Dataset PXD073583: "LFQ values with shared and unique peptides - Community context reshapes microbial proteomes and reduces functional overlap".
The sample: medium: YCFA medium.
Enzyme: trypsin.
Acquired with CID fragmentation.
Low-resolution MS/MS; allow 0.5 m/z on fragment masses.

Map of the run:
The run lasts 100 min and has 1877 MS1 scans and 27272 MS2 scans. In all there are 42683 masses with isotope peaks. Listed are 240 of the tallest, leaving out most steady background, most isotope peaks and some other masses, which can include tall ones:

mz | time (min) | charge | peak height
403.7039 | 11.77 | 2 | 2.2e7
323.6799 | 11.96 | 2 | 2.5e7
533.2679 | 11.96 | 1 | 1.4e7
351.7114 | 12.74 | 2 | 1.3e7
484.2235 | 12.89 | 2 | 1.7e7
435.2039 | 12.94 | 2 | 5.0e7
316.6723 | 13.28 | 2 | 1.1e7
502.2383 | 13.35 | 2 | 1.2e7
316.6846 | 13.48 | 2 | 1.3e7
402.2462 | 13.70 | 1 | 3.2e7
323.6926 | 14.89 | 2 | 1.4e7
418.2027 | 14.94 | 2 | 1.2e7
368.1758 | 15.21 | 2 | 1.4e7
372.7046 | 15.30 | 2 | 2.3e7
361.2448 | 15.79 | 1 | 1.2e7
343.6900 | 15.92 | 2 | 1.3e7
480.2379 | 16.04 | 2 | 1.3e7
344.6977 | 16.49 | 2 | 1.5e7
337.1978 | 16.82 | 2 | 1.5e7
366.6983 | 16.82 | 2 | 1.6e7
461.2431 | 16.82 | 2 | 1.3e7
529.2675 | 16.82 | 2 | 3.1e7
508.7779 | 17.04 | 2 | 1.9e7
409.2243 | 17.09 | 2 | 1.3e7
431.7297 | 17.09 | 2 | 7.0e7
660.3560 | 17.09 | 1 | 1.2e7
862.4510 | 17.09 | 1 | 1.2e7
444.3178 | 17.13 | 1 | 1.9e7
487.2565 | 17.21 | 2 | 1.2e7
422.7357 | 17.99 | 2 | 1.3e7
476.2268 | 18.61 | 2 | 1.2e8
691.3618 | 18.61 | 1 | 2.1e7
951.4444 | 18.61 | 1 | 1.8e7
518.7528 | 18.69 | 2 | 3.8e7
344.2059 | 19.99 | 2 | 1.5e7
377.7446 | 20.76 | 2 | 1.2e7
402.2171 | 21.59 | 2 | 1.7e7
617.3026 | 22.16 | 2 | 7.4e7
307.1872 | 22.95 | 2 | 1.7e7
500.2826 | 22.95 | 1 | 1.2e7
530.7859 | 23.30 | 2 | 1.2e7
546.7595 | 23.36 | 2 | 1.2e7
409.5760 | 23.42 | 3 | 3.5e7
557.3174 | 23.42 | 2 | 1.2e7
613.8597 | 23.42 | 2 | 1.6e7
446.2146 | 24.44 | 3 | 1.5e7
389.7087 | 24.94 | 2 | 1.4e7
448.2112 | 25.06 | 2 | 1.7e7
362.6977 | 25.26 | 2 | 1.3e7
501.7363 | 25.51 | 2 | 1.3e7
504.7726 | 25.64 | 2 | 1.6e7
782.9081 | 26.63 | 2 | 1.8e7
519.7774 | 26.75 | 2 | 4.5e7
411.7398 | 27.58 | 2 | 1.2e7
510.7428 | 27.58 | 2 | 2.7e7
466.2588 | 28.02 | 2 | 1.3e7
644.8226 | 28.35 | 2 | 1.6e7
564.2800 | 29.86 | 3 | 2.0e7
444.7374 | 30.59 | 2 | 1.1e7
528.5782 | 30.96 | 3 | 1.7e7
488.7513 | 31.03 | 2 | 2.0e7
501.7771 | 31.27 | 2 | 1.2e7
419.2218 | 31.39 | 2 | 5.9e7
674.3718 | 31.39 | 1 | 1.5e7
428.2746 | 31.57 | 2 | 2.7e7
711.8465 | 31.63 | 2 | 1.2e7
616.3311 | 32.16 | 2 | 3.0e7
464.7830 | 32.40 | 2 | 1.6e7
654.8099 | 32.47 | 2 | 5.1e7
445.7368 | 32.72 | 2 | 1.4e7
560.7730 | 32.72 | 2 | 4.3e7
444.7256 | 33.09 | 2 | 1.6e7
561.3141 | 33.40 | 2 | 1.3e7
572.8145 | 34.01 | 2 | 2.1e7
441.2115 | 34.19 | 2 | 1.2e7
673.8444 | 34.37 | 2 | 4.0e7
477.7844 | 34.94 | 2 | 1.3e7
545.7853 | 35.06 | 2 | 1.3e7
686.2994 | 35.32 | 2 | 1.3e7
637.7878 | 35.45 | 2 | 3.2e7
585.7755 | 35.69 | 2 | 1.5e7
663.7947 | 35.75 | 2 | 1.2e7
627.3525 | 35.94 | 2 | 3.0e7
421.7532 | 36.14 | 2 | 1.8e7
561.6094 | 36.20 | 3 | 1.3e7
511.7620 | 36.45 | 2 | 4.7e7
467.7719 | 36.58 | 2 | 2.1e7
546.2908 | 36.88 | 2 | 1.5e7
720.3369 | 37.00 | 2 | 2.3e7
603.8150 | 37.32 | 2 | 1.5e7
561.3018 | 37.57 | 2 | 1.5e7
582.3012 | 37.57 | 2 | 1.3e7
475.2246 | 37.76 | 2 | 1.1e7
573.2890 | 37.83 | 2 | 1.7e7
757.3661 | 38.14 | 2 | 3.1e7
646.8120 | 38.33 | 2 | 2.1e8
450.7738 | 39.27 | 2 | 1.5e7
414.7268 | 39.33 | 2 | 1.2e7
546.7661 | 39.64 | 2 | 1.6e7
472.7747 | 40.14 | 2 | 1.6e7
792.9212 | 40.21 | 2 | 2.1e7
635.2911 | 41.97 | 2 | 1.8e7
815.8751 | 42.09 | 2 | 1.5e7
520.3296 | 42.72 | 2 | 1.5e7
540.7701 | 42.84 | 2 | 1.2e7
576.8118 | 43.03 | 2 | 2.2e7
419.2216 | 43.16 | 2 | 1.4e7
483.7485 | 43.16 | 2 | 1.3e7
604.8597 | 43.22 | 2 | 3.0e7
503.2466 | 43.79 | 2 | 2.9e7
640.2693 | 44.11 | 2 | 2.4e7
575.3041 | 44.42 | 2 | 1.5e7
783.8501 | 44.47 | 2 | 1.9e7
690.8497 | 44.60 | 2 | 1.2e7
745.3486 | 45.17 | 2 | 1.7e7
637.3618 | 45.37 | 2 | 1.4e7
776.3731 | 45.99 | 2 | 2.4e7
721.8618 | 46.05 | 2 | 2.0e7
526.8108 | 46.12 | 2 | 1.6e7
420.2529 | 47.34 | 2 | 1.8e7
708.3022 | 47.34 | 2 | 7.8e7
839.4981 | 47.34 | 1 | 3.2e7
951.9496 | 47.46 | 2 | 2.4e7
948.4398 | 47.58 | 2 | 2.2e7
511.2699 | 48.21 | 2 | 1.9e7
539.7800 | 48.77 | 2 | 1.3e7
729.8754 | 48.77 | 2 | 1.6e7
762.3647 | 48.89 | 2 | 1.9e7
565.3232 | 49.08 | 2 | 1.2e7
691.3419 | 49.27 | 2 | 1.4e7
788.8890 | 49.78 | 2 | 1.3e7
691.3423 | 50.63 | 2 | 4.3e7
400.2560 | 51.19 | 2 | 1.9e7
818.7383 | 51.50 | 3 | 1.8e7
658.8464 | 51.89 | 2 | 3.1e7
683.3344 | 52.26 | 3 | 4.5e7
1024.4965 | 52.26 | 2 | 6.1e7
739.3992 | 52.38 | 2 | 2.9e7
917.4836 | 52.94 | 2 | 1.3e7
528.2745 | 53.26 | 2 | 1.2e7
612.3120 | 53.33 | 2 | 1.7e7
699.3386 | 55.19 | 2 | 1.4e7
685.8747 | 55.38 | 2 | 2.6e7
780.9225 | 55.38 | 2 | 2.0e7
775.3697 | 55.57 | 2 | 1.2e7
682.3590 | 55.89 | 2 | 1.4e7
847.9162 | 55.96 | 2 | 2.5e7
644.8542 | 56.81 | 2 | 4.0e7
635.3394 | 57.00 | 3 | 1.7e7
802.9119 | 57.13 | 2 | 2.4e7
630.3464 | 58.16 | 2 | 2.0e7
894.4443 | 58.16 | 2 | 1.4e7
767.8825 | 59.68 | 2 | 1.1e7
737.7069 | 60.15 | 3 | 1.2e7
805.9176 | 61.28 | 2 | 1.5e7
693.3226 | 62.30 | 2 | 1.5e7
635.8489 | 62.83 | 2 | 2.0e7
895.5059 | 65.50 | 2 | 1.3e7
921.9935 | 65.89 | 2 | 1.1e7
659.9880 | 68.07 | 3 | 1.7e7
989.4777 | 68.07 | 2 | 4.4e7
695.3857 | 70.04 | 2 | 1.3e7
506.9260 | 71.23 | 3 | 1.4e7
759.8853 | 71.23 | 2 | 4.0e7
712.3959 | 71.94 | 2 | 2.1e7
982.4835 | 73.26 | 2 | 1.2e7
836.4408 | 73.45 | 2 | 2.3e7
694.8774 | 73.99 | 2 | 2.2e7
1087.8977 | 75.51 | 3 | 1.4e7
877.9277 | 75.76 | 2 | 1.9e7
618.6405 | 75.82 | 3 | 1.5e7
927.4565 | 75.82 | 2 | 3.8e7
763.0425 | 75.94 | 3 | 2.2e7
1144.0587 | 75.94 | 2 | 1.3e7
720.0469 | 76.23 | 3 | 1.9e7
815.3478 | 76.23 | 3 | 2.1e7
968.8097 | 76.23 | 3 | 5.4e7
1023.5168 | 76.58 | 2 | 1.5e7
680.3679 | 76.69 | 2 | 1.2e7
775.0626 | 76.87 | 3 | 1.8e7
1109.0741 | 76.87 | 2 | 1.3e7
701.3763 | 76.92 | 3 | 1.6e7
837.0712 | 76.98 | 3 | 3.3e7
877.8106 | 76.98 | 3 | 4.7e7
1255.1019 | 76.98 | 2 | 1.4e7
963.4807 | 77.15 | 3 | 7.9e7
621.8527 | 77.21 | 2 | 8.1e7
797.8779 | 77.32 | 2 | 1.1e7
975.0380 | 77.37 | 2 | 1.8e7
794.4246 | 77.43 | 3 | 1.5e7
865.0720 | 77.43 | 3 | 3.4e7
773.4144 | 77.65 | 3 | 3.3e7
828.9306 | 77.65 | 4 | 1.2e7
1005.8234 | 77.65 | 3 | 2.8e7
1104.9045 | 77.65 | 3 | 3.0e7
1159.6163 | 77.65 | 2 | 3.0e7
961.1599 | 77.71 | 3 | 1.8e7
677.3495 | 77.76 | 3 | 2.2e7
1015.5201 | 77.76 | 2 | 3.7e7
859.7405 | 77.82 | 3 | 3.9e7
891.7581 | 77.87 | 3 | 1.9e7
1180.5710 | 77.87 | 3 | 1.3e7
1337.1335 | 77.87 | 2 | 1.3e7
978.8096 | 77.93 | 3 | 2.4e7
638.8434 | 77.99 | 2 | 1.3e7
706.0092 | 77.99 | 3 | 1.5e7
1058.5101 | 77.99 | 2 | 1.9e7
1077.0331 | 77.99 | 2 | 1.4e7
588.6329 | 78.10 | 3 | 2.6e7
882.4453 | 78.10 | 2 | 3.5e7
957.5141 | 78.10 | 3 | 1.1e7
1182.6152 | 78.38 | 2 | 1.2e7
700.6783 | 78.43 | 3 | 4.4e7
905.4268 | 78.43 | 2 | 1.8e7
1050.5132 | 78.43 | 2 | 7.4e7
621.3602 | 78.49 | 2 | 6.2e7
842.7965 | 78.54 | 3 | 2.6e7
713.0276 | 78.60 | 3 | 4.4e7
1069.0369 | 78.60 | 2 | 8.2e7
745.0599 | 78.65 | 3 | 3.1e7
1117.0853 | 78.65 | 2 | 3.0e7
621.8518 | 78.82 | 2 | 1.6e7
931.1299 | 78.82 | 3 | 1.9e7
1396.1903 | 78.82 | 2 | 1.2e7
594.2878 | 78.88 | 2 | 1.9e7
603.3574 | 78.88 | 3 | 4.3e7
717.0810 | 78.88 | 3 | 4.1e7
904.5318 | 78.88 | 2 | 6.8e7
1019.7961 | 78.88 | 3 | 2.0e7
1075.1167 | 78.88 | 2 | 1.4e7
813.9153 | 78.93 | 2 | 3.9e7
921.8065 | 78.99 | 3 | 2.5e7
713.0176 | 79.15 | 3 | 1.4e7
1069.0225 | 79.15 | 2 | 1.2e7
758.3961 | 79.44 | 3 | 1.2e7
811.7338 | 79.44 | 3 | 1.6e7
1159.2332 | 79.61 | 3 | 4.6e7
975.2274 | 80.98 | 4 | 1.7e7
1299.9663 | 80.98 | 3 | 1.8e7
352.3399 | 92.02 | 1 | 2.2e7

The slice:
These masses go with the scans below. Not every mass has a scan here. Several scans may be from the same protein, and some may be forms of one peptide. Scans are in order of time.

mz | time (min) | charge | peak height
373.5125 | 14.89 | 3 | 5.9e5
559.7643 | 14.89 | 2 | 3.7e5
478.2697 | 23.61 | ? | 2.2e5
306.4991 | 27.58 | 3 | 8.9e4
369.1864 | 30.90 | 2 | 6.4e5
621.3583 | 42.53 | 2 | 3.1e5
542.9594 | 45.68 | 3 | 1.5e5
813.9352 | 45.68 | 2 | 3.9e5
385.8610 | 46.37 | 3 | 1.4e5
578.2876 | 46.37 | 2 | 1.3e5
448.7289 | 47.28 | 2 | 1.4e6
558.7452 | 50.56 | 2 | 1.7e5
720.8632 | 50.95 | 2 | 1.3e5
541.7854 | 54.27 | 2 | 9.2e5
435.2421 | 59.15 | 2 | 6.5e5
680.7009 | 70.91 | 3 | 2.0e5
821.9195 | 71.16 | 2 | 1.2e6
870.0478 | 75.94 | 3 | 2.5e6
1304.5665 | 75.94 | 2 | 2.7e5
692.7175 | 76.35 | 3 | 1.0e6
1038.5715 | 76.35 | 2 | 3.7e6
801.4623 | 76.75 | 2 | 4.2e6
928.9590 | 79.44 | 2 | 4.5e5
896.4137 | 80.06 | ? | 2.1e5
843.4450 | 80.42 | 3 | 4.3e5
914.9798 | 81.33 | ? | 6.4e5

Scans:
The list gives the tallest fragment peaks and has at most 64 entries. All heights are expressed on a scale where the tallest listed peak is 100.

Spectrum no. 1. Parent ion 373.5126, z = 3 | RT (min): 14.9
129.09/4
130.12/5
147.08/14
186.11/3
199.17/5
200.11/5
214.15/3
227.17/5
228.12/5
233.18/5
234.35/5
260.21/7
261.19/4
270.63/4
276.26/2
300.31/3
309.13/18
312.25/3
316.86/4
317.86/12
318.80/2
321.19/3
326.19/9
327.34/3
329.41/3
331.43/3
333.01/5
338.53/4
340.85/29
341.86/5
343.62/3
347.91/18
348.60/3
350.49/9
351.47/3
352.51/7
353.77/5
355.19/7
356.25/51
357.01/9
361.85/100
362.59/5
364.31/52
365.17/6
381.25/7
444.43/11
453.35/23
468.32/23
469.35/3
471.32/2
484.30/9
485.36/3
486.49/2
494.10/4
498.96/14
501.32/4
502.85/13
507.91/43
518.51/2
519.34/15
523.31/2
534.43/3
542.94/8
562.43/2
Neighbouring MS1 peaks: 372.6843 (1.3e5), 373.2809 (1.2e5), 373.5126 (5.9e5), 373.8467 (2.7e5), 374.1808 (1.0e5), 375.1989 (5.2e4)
Proposed sequence: NVHDGQSFSK (confident)
Fragment matches:
364.31 y3-17
453.35 y8(2+)
468.32 y4
147.08 y1
502.85 y9(2+)
444.43 y8-18(2+)
326.19 b6(2+)
381.25 y3
365.17 y3-17 13C
469.35 y4 13C
214.15 b2
523.31 b5

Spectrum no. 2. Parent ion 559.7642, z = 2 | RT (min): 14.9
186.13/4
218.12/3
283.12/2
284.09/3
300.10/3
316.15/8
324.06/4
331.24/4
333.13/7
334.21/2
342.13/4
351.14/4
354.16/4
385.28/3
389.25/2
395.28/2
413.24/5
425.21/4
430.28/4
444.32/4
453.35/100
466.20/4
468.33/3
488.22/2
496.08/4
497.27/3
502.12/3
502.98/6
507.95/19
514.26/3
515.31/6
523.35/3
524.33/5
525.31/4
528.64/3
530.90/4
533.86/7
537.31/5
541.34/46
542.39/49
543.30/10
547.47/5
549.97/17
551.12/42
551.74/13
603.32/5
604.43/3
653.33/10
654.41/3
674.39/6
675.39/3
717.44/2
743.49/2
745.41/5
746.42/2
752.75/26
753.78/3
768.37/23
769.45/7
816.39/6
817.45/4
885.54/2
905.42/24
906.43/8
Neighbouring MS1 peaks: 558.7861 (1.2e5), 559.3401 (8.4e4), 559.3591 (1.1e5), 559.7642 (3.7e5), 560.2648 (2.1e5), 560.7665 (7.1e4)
Same neutral mass as scan 1, at another charge and at about the same time. The peaks in common include scan 1's b5, y4 and y8(2+).
Proposed sequence: NVHDGQSFSK (confident)
Fragment matches:
453.35 y8(2+)
551.12 p-18(2+)
905.42 y8
768.37 y7
551.74 p-17(2+)
653.33 y6
906.43 y8 13C
769.45 y7 13C
333.13 b3-18
351.14 b3
466.20 b4
186.13 a2
523.35 b5
468.33 y4
654.41 y6 13C

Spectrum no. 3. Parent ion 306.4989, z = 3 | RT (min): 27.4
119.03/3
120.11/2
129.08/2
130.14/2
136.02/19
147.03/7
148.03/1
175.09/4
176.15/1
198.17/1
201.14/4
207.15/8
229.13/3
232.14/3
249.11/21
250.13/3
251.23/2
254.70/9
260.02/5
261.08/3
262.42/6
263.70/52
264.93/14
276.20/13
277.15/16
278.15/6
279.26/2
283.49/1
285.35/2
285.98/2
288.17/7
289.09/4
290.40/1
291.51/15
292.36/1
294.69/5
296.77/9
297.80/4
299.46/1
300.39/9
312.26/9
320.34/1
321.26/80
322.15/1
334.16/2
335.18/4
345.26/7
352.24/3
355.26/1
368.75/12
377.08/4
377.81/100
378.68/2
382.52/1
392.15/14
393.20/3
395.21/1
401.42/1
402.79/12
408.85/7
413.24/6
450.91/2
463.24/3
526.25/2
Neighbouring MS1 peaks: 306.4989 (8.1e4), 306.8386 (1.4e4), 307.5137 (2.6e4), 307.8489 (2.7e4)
Proposed sequence: YLDIHTR (confident)
Fragment matches:
377.81 y6(2+)
321.26 y5(2+)
263.70 y4(2+)
249.11 a2
136.02 imm(Y)
277.15 b2
392.15 b3
276.20 y2
368.75 y6-18(2+)
254.70 y4-18(2+)
413.24 y3
175.09 y1
393.20 b3 13C

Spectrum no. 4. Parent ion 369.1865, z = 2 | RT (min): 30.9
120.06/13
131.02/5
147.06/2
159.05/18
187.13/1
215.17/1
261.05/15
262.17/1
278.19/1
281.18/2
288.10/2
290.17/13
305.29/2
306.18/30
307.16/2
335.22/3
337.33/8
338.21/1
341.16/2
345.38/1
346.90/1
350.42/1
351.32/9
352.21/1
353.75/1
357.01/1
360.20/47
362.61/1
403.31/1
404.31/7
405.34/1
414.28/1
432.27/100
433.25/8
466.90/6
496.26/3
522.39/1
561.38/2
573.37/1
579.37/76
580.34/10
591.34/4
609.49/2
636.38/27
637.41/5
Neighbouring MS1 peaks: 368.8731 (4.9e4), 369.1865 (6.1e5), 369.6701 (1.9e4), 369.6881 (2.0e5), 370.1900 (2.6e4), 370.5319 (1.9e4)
Proposed sequence: TGFPGMK (confident)
Fragment matches:
432.27 y4
579.37 y5
360.20 p-18(2+)
306.18 b3
636.38 y6
159.05 b2
290.17 y5(2+)
120.06 imm(F)
580.34 y5 13C
433.25 y4 13C
131.02 a2
637.41 y6 13C
591.34 b6
335.22 y3
147.06 y1
561.38 y5-18
288.10 b3-18

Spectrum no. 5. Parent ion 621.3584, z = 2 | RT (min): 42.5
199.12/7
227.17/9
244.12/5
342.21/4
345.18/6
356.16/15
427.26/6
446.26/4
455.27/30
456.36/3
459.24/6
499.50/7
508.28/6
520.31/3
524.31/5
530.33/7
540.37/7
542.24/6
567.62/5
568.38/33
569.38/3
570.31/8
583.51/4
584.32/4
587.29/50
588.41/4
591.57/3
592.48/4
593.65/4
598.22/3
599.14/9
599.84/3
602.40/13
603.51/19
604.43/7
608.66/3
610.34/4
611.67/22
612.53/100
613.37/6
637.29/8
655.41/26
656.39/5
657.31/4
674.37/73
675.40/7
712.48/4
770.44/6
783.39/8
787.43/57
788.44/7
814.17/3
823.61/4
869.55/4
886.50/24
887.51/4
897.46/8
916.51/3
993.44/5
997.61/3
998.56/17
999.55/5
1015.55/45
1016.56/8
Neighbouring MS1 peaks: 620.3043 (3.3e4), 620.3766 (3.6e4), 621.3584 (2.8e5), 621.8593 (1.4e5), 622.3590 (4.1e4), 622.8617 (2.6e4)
Proposed sequence: LIEVISGANTPK (confident)
Fragment matches:
612.53 p-18(2+)
674.37 y7
787.43 y8
587.29 y6
1015.55 y10
568.38 b5
455.27 b4
655.41 b6
886.50 y9
998.56 b10
356.16 b3
227.17 b2
637.29 b6-18
1016.56 y10 13C
570.31 y6-17
897.46 b9
783.39 b8
199.12 a2
530.33 y5
540.37 a5
675.40 y7 13C
788.44 y8 13C
345.18 y3
427.26 a4
459.24 y4
508.28 y10(2+)
770.44 y8-17
999.55 b10 13C
244.12 y2
588.41 y6 13C
712.48 b7
887.51 y9 13C
456.36 b4 13C
997.61 y10-18

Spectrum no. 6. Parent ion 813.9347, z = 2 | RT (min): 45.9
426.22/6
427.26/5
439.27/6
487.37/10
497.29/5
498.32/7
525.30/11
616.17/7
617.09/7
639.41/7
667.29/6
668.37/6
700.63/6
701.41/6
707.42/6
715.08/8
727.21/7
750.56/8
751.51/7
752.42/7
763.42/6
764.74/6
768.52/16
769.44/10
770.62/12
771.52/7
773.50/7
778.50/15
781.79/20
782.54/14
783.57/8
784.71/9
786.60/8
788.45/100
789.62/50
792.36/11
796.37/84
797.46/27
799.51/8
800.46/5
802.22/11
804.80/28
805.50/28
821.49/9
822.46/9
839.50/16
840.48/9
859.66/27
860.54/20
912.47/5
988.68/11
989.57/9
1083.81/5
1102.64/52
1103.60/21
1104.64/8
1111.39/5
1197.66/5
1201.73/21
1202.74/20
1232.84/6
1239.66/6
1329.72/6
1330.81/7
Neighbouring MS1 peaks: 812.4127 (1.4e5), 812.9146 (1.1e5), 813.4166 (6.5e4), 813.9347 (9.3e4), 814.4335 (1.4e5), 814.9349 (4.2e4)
Proposed sequence: TPVQVNEAPGFVVNR (confident)
Fragment matches:
788.45 y7
1102.64 y10
789.62 y7 13C
804.80 p-18(2+)
859.66 y8
1103.60 y10 13C
1201.73 y11
1202.74 y11 13C
768.52 b7
839.50 b8
525.30 b5
988.68 y9
487.37 y4
769.44 b7 13C
822.46 b8-17
821.49 b8-18
840.48 b8 13C
750.56 b7-18
715.08 y13(2+)
639.41 b6
426.22 b4
1329.72 y12
1239.66 b12
497.29 a5

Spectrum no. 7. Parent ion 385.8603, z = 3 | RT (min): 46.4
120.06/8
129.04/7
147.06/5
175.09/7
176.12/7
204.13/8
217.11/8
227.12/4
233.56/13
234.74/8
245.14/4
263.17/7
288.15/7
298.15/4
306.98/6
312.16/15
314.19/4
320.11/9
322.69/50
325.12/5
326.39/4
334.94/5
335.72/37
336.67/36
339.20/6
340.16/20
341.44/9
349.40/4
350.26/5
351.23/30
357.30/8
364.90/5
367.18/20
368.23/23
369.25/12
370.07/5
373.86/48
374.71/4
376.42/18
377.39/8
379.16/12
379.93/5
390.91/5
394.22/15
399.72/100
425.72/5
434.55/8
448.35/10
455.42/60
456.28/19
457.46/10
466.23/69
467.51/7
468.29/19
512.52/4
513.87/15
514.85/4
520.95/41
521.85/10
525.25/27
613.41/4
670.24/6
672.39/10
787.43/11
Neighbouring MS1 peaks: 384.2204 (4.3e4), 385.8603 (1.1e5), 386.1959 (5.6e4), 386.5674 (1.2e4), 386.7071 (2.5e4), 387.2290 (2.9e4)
Proposed sequence: EDIKGFDFGK (confident)
Fragment matches:
399.72 y7(2+)
466.23 y4
335.72 y6(2+)
351.23 y3
525.25 b5-18
340.16 b3-18
513.87 y9(2+)
394.22 b7-18(2+)
233.56 y4(2+)
787.43 b7-18
672.39 b6-18
120.06 imm(F)
204.13 y2
217.11 a2
670.24 y6
147.06 y1
613.41 y5
227.12 b2-18
245.14 b2

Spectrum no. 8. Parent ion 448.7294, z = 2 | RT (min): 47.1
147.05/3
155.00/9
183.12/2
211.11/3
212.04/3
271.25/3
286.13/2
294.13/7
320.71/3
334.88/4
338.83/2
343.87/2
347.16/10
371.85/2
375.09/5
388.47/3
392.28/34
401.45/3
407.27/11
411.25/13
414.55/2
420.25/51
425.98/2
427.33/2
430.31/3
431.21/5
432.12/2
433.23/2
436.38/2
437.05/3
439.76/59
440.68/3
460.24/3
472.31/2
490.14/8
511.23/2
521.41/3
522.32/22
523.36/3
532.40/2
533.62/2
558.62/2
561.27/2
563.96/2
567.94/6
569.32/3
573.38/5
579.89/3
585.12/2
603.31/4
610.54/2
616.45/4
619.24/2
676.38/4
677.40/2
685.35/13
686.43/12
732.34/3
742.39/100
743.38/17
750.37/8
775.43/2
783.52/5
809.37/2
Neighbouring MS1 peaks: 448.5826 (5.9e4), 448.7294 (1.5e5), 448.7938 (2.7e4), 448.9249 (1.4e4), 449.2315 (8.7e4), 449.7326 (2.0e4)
Proposed sequence: GPGYDLFK (confident)
Fragment matches:
742.39 y6
439.76 p-18(2+)
420.25 y7(2+)
522.32 y4
743.38 y6 13C
685.35 y5
411.25 y7-18(2+)
407.27 y3
347.16 a4
155.00 b2
750.37 b7
490.14 b5
294.13 y2
375.09 b4
603.31 b6
212.04 b3
732.34 b7-18
523.36 y4 13C
147.05 y1

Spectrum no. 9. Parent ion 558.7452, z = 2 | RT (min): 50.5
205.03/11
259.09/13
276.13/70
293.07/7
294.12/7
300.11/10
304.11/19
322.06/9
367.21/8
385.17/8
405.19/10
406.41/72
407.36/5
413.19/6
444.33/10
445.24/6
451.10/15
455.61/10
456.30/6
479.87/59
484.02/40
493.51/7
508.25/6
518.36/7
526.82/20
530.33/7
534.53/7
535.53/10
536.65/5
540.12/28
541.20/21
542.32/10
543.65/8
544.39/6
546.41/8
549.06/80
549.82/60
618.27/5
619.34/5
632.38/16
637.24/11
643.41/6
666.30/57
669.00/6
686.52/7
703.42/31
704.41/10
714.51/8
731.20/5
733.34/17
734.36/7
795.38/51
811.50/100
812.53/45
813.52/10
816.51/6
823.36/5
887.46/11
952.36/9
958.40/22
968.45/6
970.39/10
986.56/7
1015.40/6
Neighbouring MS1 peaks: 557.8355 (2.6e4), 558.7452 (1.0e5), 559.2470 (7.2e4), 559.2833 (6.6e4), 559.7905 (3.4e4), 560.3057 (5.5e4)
Proposed sequence: TGYEWWM(ox)K (confident)
Fragment matches:
276.13 y2-18
479.87 y6(2+)
666.30 y4
795.38 y5
958.40 y6
304.11 b3-18
451.10 b4
637.24 b5
970.39 b7
952.36 b7-18
322.06 b3
508.25 y7(2+)
1015.40 y7
823.36 b6

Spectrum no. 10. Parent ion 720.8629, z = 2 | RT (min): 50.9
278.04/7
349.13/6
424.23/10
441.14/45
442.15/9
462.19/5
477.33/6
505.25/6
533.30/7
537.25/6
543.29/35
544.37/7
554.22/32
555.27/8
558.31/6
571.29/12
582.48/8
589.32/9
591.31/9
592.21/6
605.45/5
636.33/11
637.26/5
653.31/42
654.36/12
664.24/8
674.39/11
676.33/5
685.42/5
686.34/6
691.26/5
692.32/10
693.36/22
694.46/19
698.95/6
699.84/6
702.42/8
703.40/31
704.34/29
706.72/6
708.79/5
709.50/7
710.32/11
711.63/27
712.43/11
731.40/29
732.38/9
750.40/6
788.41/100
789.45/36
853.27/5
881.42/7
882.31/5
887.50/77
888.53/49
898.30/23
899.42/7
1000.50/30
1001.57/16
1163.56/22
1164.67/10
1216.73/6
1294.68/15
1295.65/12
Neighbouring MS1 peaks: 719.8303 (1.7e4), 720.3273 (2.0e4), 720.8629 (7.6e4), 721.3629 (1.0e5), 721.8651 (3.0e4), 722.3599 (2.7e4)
Proposed sequence: NYYIVGGMPEAVK (confident)
Fragment matches:
788.41 y8
887.50 y9
888.53 y9 13C
441.14 b3
653.31 b5
789.45 y8 13C
543.29 y5
554.22 b4
1000.50 y10
731.40 y7
711.63 p-18(2+)
898.30 b8
1163.56 y11
693.36 b6-17
1001.57 y10 13C
1294.68 b12
654.36 b5 13C
1295.65 b12 13C
636.33 b5-17
674.39 y6
710.32 b6
424.23 b3-17
692.32 b6-18
1164.67 y11 13C
732.38 y7 13C
442.15 b3 13C
555.27 b4 13C
582.48 y11(2+)
899.42 b8 13C
544.37 y5 13C
881.42 b8-17
278.04 b2
750.40 b7-17
537.25 b4-17
637.26 b5-17 13C
882.31 b8-17 13C

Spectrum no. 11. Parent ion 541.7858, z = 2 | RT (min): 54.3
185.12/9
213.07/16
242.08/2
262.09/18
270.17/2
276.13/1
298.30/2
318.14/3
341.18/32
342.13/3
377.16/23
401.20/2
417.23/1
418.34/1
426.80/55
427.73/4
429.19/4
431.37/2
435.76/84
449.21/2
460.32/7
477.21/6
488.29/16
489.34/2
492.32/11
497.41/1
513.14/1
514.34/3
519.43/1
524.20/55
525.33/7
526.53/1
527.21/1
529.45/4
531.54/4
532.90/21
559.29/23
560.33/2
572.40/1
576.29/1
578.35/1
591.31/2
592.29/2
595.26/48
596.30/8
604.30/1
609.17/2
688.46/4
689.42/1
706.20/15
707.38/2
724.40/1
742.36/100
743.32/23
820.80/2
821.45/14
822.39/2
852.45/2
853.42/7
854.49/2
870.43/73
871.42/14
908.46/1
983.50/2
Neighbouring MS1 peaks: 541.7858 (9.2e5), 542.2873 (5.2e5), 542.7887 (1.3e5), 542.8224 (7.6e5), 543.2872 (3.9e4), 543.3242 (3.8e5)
Proposed sequence: VLQFAFDSR (confident)
Fragment matches:
742.36 y6
435.76 y7(2+)
870.43 y7
524.20 y4
426.80 y7-18(2+)
595.26 y5
341.18 b3
559.29 b5
377.16 y3
743.32 y6 13C
532.90 p-18(2+)
262.09 y2
488.29 b4
213.07 b2
871.42 y7 13C
821.45 b7
492.32 y8(2+)
185.12 a2
596.30 y5 13C
853.42 y7-17
460.32 a4
525.33 y4 13C
688.46 b6-18
560.33 b5 13C
822.39 b7 13C
852.45 y7-18
489.34 b4 13C
854.49 y7-17 13C

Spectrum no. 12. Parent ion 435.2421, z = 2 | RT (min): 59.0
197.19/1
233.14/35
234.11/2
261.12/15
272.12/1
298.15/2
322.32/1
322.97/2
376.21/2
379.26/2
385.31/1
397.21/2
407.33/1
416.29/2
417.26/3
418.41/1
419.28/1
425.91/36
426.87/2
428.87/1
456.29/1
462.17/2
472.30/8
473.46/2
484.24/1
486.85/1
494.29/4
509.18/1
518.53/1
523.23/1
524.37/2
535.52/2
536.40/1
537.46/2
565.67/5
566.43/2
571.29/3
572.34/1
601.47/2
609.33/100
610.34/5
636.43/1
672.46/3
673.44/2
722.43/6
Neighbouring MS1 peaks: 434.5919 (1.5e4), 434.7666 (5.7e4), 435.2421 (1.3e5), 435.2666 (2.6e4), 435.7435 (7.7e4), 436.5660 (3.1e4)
Proposed sequence: FIDFLSK (probable)
Fragment matches:
609.33 y5
425.91 p-18(2+)
233.14 a2
261.12 b2
722.43 y6
610.34 y5 13C
494.29 y4
376.21 b3
234.11 y2

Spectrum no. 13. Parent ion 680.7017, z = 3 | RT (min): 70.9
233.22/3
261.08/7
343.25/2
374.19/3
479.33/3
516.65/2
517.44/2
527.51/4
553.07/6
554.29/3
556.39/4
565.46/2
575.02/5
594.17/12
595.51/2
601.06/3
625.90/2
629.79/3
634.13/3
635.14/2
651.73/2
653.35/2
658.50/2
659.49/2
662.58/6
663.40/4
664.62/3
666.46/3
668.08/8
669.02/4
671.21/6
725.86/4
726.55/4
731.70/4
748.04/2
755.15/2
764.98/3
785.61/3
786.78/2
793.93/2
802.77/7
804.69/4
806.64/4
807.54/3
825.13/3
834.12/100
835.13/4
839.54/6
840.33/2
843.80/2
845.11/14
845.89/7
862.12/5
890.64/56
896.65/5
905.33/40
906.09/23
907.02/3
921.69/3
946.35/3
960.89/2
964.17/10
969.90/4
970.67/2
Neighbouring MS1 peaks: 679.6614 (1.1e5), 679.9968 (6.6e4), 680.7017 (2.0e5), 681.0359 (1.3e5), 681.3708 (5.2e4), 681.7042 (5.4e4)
Proposed sequence: no confident match

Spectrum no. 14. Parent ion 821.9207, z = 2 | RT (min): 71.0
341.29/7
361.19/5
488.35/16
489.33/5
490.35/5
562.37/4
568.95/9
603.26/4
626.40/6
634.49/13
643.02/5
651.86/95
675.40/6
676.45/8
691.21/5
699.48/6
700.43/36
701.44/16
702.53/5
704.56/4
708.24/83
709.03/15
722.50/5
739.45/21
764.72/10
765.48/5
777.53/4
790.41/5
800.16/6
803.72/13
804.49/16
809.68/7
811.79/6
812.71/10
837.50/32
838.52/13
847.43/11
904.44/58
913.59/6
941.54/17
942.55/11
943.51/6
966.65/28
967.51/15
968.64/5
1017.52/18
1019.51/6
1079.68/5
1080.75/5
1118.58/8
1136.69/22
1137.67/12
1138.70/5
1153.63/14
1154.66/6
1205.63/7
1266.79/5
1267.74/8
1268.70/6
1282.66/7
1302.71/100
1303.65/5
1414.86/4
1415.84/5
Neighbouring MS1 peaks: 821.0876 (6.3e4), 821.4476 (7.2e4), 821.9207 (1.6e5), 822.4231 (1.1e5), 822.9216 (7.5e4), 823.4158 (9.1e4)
Proposed sequence: INIPSTLGGNWEWR (confident)
Fragment matches:
1302.71 y11
651.86 y11(2+)
708.24 y12(2+)
904.44 y7
1136.69 b11-17
739.45 b7
1017.52 y8
1153.63 b11
1137.67 b11-17 13C
847.43 y6
812.71 p-18(2+)
1118.58 y9
676.45 y4
1282.66 b12
1205.63 y10
341.29 b3
1154.66 b11 13C
626.40 b6
722.50 b7-17
361.19 y2
490.35 y3
790.41 y5
1303.65 y11 13C
1415.84 y12
603.26 y10(2+)

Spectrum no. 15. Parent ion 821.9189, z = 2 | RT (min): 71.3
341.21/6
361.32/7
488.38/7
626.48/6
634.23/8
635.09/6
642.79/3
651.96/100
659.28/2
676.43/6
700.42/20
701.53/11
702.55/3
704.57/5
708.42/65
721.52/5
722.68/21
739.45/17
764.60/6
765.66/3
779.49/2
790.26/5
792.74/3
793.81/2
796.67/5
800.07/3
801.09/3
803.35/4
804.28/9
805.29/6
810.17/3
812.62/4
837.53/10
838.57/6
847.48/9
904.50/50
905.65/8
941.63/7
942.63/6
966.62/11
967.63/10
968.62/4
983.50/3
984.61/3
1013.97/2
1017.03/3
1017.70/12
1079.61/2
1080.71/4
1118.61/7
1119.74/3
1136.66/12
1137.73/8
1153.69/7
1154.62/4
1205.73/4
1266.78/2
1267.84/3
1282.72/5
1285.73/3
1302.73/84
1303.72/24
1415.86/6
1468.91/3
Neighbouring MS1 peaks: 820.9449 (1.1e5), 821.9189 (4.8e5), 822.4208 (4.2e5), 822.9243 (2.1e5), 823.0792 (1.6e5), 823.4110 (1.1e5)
Same precursor as scan 14 and at about the same time. Recurring here: scan 14's y7, y8, y9, y10, y11, y11(2+), y12 and y12(2+).
Proposed sequence: INIPSTLGGNWEWR (confident)
Fragment matches:
651.96 y11(2+)
1302.73 y11
708.42 y12(2+)
904.50 y7
1303.72 y11 13C
739.45 b7
1017.70 y8
1136.66 b11-17
967.63 b10
847.48 y6
905.65 y7 13C
1137.73 b11-17 13C
361.32 y2
1153.69 b11
1118.61 y9
626.48 b6
341.21 b3
1415.86 y12
676.43 y4
721.52 b7-18
796.67 b8
1282.72 b12
968.62 b10 13C
1205.73 y10
1154.62 b11 13C
1468.91 b13
1285.73 y11-17
1119.74 y9 13C
779.49 b8-17

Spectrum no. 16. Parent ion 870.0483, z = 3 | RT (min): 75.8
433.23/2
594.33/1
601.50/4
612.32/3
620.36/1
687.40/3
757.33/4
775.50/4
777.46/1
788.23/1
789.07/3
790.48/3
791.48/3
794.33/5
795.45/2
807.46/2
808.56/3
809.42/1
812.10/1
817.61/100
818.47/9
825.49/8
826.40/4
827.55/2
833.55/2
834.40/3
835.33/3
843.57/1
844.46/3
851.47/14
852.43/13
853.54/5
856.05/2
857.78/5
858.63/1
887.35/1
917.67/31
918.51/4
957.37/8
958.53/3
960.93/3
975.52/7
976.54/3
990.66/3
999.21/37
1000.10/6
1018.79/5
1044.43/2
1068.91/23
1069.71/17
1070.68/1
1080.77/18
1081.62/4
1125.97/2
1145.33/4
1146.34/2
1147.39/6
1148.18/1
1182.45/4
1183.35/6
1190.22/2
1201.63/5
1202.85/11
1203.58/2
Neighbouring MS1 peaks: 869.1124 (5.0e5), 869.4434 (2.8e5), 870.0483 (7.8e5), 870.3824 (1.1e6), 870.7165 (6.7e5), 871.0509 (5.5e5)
Proposed sequence: GFDEYYSIPYGDPTAEFGHWEK (probable)
Fragment matches:
817.61 y14(2+)
999.21 y17(2+)
917.67 y16(2+)
1080.77 y18(2+)
851.47 y21(3+)
1202.85 y20(2+)
957.37 b8-18
975.52 b8
1201.63 y10
757.33 b6-18
958.53 b8-18 13C
612.32 b5
976.54 b8 13C
687.40 y12(2+)

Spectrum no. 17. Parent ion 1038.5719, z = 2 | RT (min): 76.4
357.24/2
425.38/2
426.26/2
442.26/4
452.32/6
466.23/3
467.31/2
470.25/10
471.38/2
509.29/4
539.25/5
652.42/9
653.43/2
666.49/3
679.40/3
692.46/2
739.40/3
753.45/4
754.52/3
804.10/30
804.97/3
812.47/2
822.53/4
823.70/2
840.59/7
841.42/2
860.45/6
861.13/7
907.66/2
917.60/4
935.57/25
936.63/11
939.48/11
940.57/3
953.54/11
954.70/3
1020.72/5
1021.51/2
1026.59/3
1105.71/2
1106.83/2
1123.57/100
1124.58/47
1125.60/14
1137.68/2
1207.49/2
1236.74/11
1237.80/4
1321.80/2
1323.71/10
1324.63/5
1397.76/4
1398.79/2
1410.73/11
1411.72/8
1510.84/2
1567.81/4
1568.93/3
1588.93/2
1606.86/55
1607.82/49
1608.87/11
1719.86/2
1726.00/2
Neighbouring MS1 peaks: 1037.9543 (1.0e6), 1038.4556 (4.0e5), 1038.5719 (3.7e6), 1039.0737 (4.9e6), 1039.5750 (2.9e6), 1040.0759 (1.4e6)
Proposed sequence: SGVLLPVSSIPSPYGIGTFGK (confident)
Fragment matches:
1123.57 y11
1606.86 y16
1607.82 y16 13C
1124.58 y11 13C
804.10 y16(2+)
935.57 b10-18
1236.74 y12
936.63 b10-18 13C
1410.73 y14
953.54 b10
939.48 y9
470.25 b5
1323.71 y13
1411.72 y14 13C
840.59 b9
860.45 y17(2+)
1324.63 y13 13C
539.25 a6
1567.81 b16
1397.76 b14
822.53 b9-18
442.26 a5
1237.80 y12 13C
509.29 y5
753.45 b8
679.40 y7
954.70 b10 13C
1026.59 y10
1568.93 b16 13C
940.57 y9 13C
666.49 b7
823.70 b9-18 13C
1137.68 b12
1105.71 y11-18
357.24 b4
841.42 b9 13C
1726.00 b18
471.38 b5 13C
1398.79 b14 13C
1106.83 y11-18 13C

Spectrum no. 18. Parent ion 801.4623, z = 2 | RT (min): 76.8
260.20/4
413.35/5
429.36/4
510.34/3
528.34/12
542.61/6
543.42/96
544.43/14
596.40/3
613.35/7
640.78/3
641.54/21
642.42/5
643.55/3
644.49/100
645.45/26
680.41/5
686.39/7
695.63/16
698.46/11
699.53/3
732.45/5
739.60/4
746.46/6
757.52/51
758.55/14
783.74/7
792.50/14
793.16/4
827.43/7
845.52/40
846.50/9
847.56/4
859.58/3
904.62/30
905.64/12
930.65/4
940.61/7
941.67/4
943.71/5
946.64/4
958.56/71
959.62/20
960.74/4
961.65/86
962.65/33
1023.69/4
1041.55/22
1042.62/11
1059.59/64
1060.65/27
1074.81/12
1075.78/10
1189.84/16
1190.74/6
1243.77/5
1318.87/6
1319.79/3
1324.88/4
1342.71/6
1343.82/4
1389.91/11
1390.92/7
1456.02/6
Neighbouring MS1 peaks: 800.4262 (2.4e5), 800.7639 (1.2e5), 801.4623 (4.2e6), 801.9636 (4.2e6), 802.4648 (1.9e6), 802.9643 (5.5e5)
Proposed sequence: VIAEDLGFLTPSVLK (confident)
Fragment matches:
644.49 y6
543.42 y5
961.65 y9
958.56 b9
1059.59 b10
757.52 y7
845.52 b8
962.65 y9 13C
904.62 y8
1060.65 b10 13C
645.45 y6 13C
1041.55 b10-18
641.54 b6
959.62 b9 13C
1189.84 y11
695.63 y13(2+)
758.55 y7 13C
544.43 y5 13C
792.50 p-18(2+)
905.64 y8 13C
1074.81 y10
528.34 b5
1389.91 y13
698.46 b7
1042.62 b10-18 13C
1075.78 y10 13C
846.50 b8 13C
940.61 b9-18
827.43 b8-18
1390.92 y13 13C
613.35 a6
1342.71 b13
1318.87 y12
1456.02 b14
1190.74 y11 13C
943.71 y9-18
642.42 b6 13C
1243.77 b12
680.41 b7-18
413.35 b4
1324.88 b13-18
739.60 y7-18
260.20 y2
1343.82 b13 13C
429.36 y4-17
930.65 a9
941.67 b9-18 13C
699.53 b7 13C
1319.79 y12 13C
510.34 b5-18

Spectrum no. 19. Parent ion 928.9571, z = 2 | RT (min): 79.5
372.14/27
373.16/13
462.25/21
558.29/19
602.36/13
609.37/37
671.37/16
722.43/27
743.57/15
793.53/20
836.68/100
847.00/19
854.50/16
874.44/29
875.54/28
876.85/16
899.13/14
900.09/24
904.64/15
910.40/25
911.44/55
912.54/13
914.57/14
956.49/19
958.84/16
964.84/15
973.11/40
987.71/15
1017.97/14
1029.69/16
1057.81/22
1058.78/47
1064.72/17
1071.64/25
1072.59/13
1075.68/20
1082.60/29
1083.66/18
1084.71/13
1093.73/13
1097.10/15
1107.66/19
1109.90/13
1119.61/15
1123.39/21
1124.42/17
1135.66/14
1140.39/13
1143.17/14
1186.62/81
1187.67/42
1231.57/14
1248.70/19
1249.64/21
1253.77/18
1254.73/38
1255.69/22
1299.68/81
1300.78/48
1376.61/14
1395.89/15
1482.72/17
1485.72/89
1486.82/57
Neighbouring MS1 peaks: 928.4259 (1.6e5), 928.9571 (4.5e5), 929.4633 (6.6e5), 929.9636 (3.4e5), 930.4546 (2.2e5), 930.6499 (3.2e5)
Proposed sequence: NAWWLDDYALFMALK (confident)
Fragment matches:
836.68 y13(2+)
1485.72 y12
1299.68 y11
1186.62 y10
1486.82 y12 13C
1300.78 y11 13C
1187.67 y10 13C
609.37 y5
722.43 y6
372.14 b3
1071.64 y9
462.25 y4
793.53 y7
956.49 y8
558.29 b4
1248.70 b10
671.37 b5
743.57 y12(2+)
1231.57 b10-17
1072.59 y9 13C

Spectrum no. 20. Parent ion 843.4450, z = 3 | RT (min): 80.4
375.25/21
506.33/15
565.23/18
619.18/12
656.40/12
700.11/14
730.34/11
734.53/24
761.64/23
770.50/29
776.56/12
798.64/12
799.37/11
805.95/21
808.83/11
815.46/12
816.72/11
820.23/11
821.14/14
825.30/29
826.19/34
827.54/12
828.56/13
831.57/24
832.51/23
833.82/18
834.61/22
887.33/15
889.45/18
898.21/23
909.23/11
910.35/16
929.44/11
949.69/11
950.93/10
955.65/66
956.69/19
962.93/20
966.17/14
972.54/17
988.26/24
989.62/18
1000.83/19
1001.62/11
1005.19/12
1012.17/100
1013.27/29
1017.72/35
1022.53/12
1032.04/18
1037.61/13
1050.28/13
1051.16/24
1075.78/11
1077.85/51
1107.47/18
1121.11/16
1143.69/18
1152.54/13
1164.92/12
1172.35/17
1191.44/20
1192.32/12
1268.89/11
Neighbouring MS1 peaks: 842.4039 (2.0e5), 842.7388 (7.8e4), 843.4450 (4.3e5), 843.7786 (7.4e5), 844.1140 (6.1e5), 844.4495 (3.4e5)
Proposed sequence: TGLNTIATDPDLVVEAALEVMDIK (probable)
Fragment matches:
1012.17 b20(2+)
1077.85 b21(2+)
770.50 b15(2+)
734.53 y6
898.21 b18(2+)
375.25 y3
805.95 b16(2+)
989.62 y9
972.54 y9-17
887.33 b9
506.33 y4
656.40 b13(2+)
929.44 y17(2+)

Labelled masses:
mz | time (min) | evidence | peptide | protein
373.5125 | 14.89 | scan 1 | NVHDGQSFSK | 4-alpha-glucanotransferase (A0A1M6F4T1)
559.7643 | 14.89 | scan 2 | NVHDGQSFSK | 4-alpha-glucanotransferase (A0A1M6F4T1)
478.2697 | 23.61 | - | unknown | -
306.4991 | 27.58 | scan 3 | YLDIHTR | 4-alpha-glucanotransferase (A0A1M6F4T1)
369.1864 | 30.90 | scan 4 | TGFPGMK | 4-alpha-glucanotransferase (A0A1M6F4T1)
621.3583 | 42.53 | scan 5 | LIEVISGANTPK | 3-hydroxybutyryl-CoA dehydrogenase (A0A1M6DHA0)
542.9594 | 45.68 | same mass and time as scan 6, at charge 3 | TPVQVNEAPGFVVNR | 3-hydroxybutyryl-CoA dehydrogenase (A0A1M6DHA0)
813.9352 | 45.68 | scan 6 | TPVQVNEAPGFVVNR | 3-hydroxybutyryl-CoA dehydrogenase (A0A1M6DHA0)
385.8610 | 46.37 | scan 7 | EDIKGFDFGK | 4-alpha-glucanotransferase (A0A1M6F4T1)
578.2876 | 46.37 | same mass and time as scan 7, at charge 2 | EDIKGFDFGK | 4-alpha-glucanotransferase (A0A1M6F4T1)
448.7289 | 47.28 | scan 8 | GPGYDLFK | 4-alpha-glucanotransferase (A0A1M6F4T1)
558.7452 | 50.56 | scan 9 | TGYEWWM(ox)K | 4-alpha-glucanotransferase (A0A1M6F4T1)
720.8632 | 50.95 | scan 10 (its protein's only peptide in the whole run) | NYYIVGGMPEAVK | AAA+ ATPase domain-containing protein (A0A1M6ANG3) (rests on one peptide)
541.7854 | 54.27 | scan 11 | VLQFAFDSR | 4-alpha-glucanotransferase (A0A1M6F4T1)
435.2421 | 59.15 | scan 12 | FIDFLSK | 4-alpha-glucanotransferase (A0A1M6F4T1)
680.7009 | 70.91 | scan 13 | unknown | -
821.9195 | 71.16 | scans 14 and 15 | INIPSTLGGNWEWR | 4-alpha-glucanotransferase (A0A1M6F4T1)
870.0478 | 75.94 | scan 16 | GFDEYYSIPYGDPTAEFGHWEK | 4-alpha-glucanotransferase (A0A1M6F4T1)
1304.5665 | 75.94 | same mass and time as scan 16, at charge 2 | GFDEYYSIPYGDPTAEFGHWEK | 4-alpha-glucanotransferase (A0A1M6F4T1)
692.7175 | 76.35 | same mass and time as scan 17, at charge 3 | SGVLLPVSSIPSPYGIGTFGK | 4-alpha-glucanotransferase (A0A1M6F4T1)
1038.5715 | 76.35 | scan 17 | SGVLLPVSSIPSPYGIGTFGK | 4-alpha-glucanotransferase (A0A1M6F4T1)
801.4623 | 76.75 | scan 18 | VIAEDLGFLTPSVLK | 4-alpha-glucanotransferase (A0A1M6F4T1)
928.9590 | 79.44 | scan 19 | NAWWLDDYALFMALK | 4-alpha-glucanotransferase (A0A1M6F4T1)
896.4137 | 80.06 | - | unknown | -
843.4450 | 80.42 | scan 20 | TGLNTIATDPDLVVEAALEVMDIK | 3-hydroxybutyryl-CoA dehydrogenase (A0A1M6DHA0)
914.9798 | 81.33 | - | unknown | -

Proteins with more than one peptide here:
- Scans 1, 2, 3, 4, 7, 8, 9, 11, 12, 14, 15, 16, 17, 18 and 19: 13 peptides of 4-alpha-glucanotransferase (SAMN02745229_03853, A0A1M6F4T1, Butyrivibrio fibrisolvens). These scans cover residues 11-31, 36-42, 90-99, 149-173, 286-293, 312-341, 353-367, 372-387, 431-437 and 472-485 of its 509 residues.
- Scans 5, 6 and 20: 3 peptides of 3-hydroxybutyryl-CoA dehydrogenase (SAMN02745229_03521, A0A1M6DHA0, Butyrivibrio fibrisolvens). These scans cover residues 72-95, 148-159 and 175-189 of its 292 residues.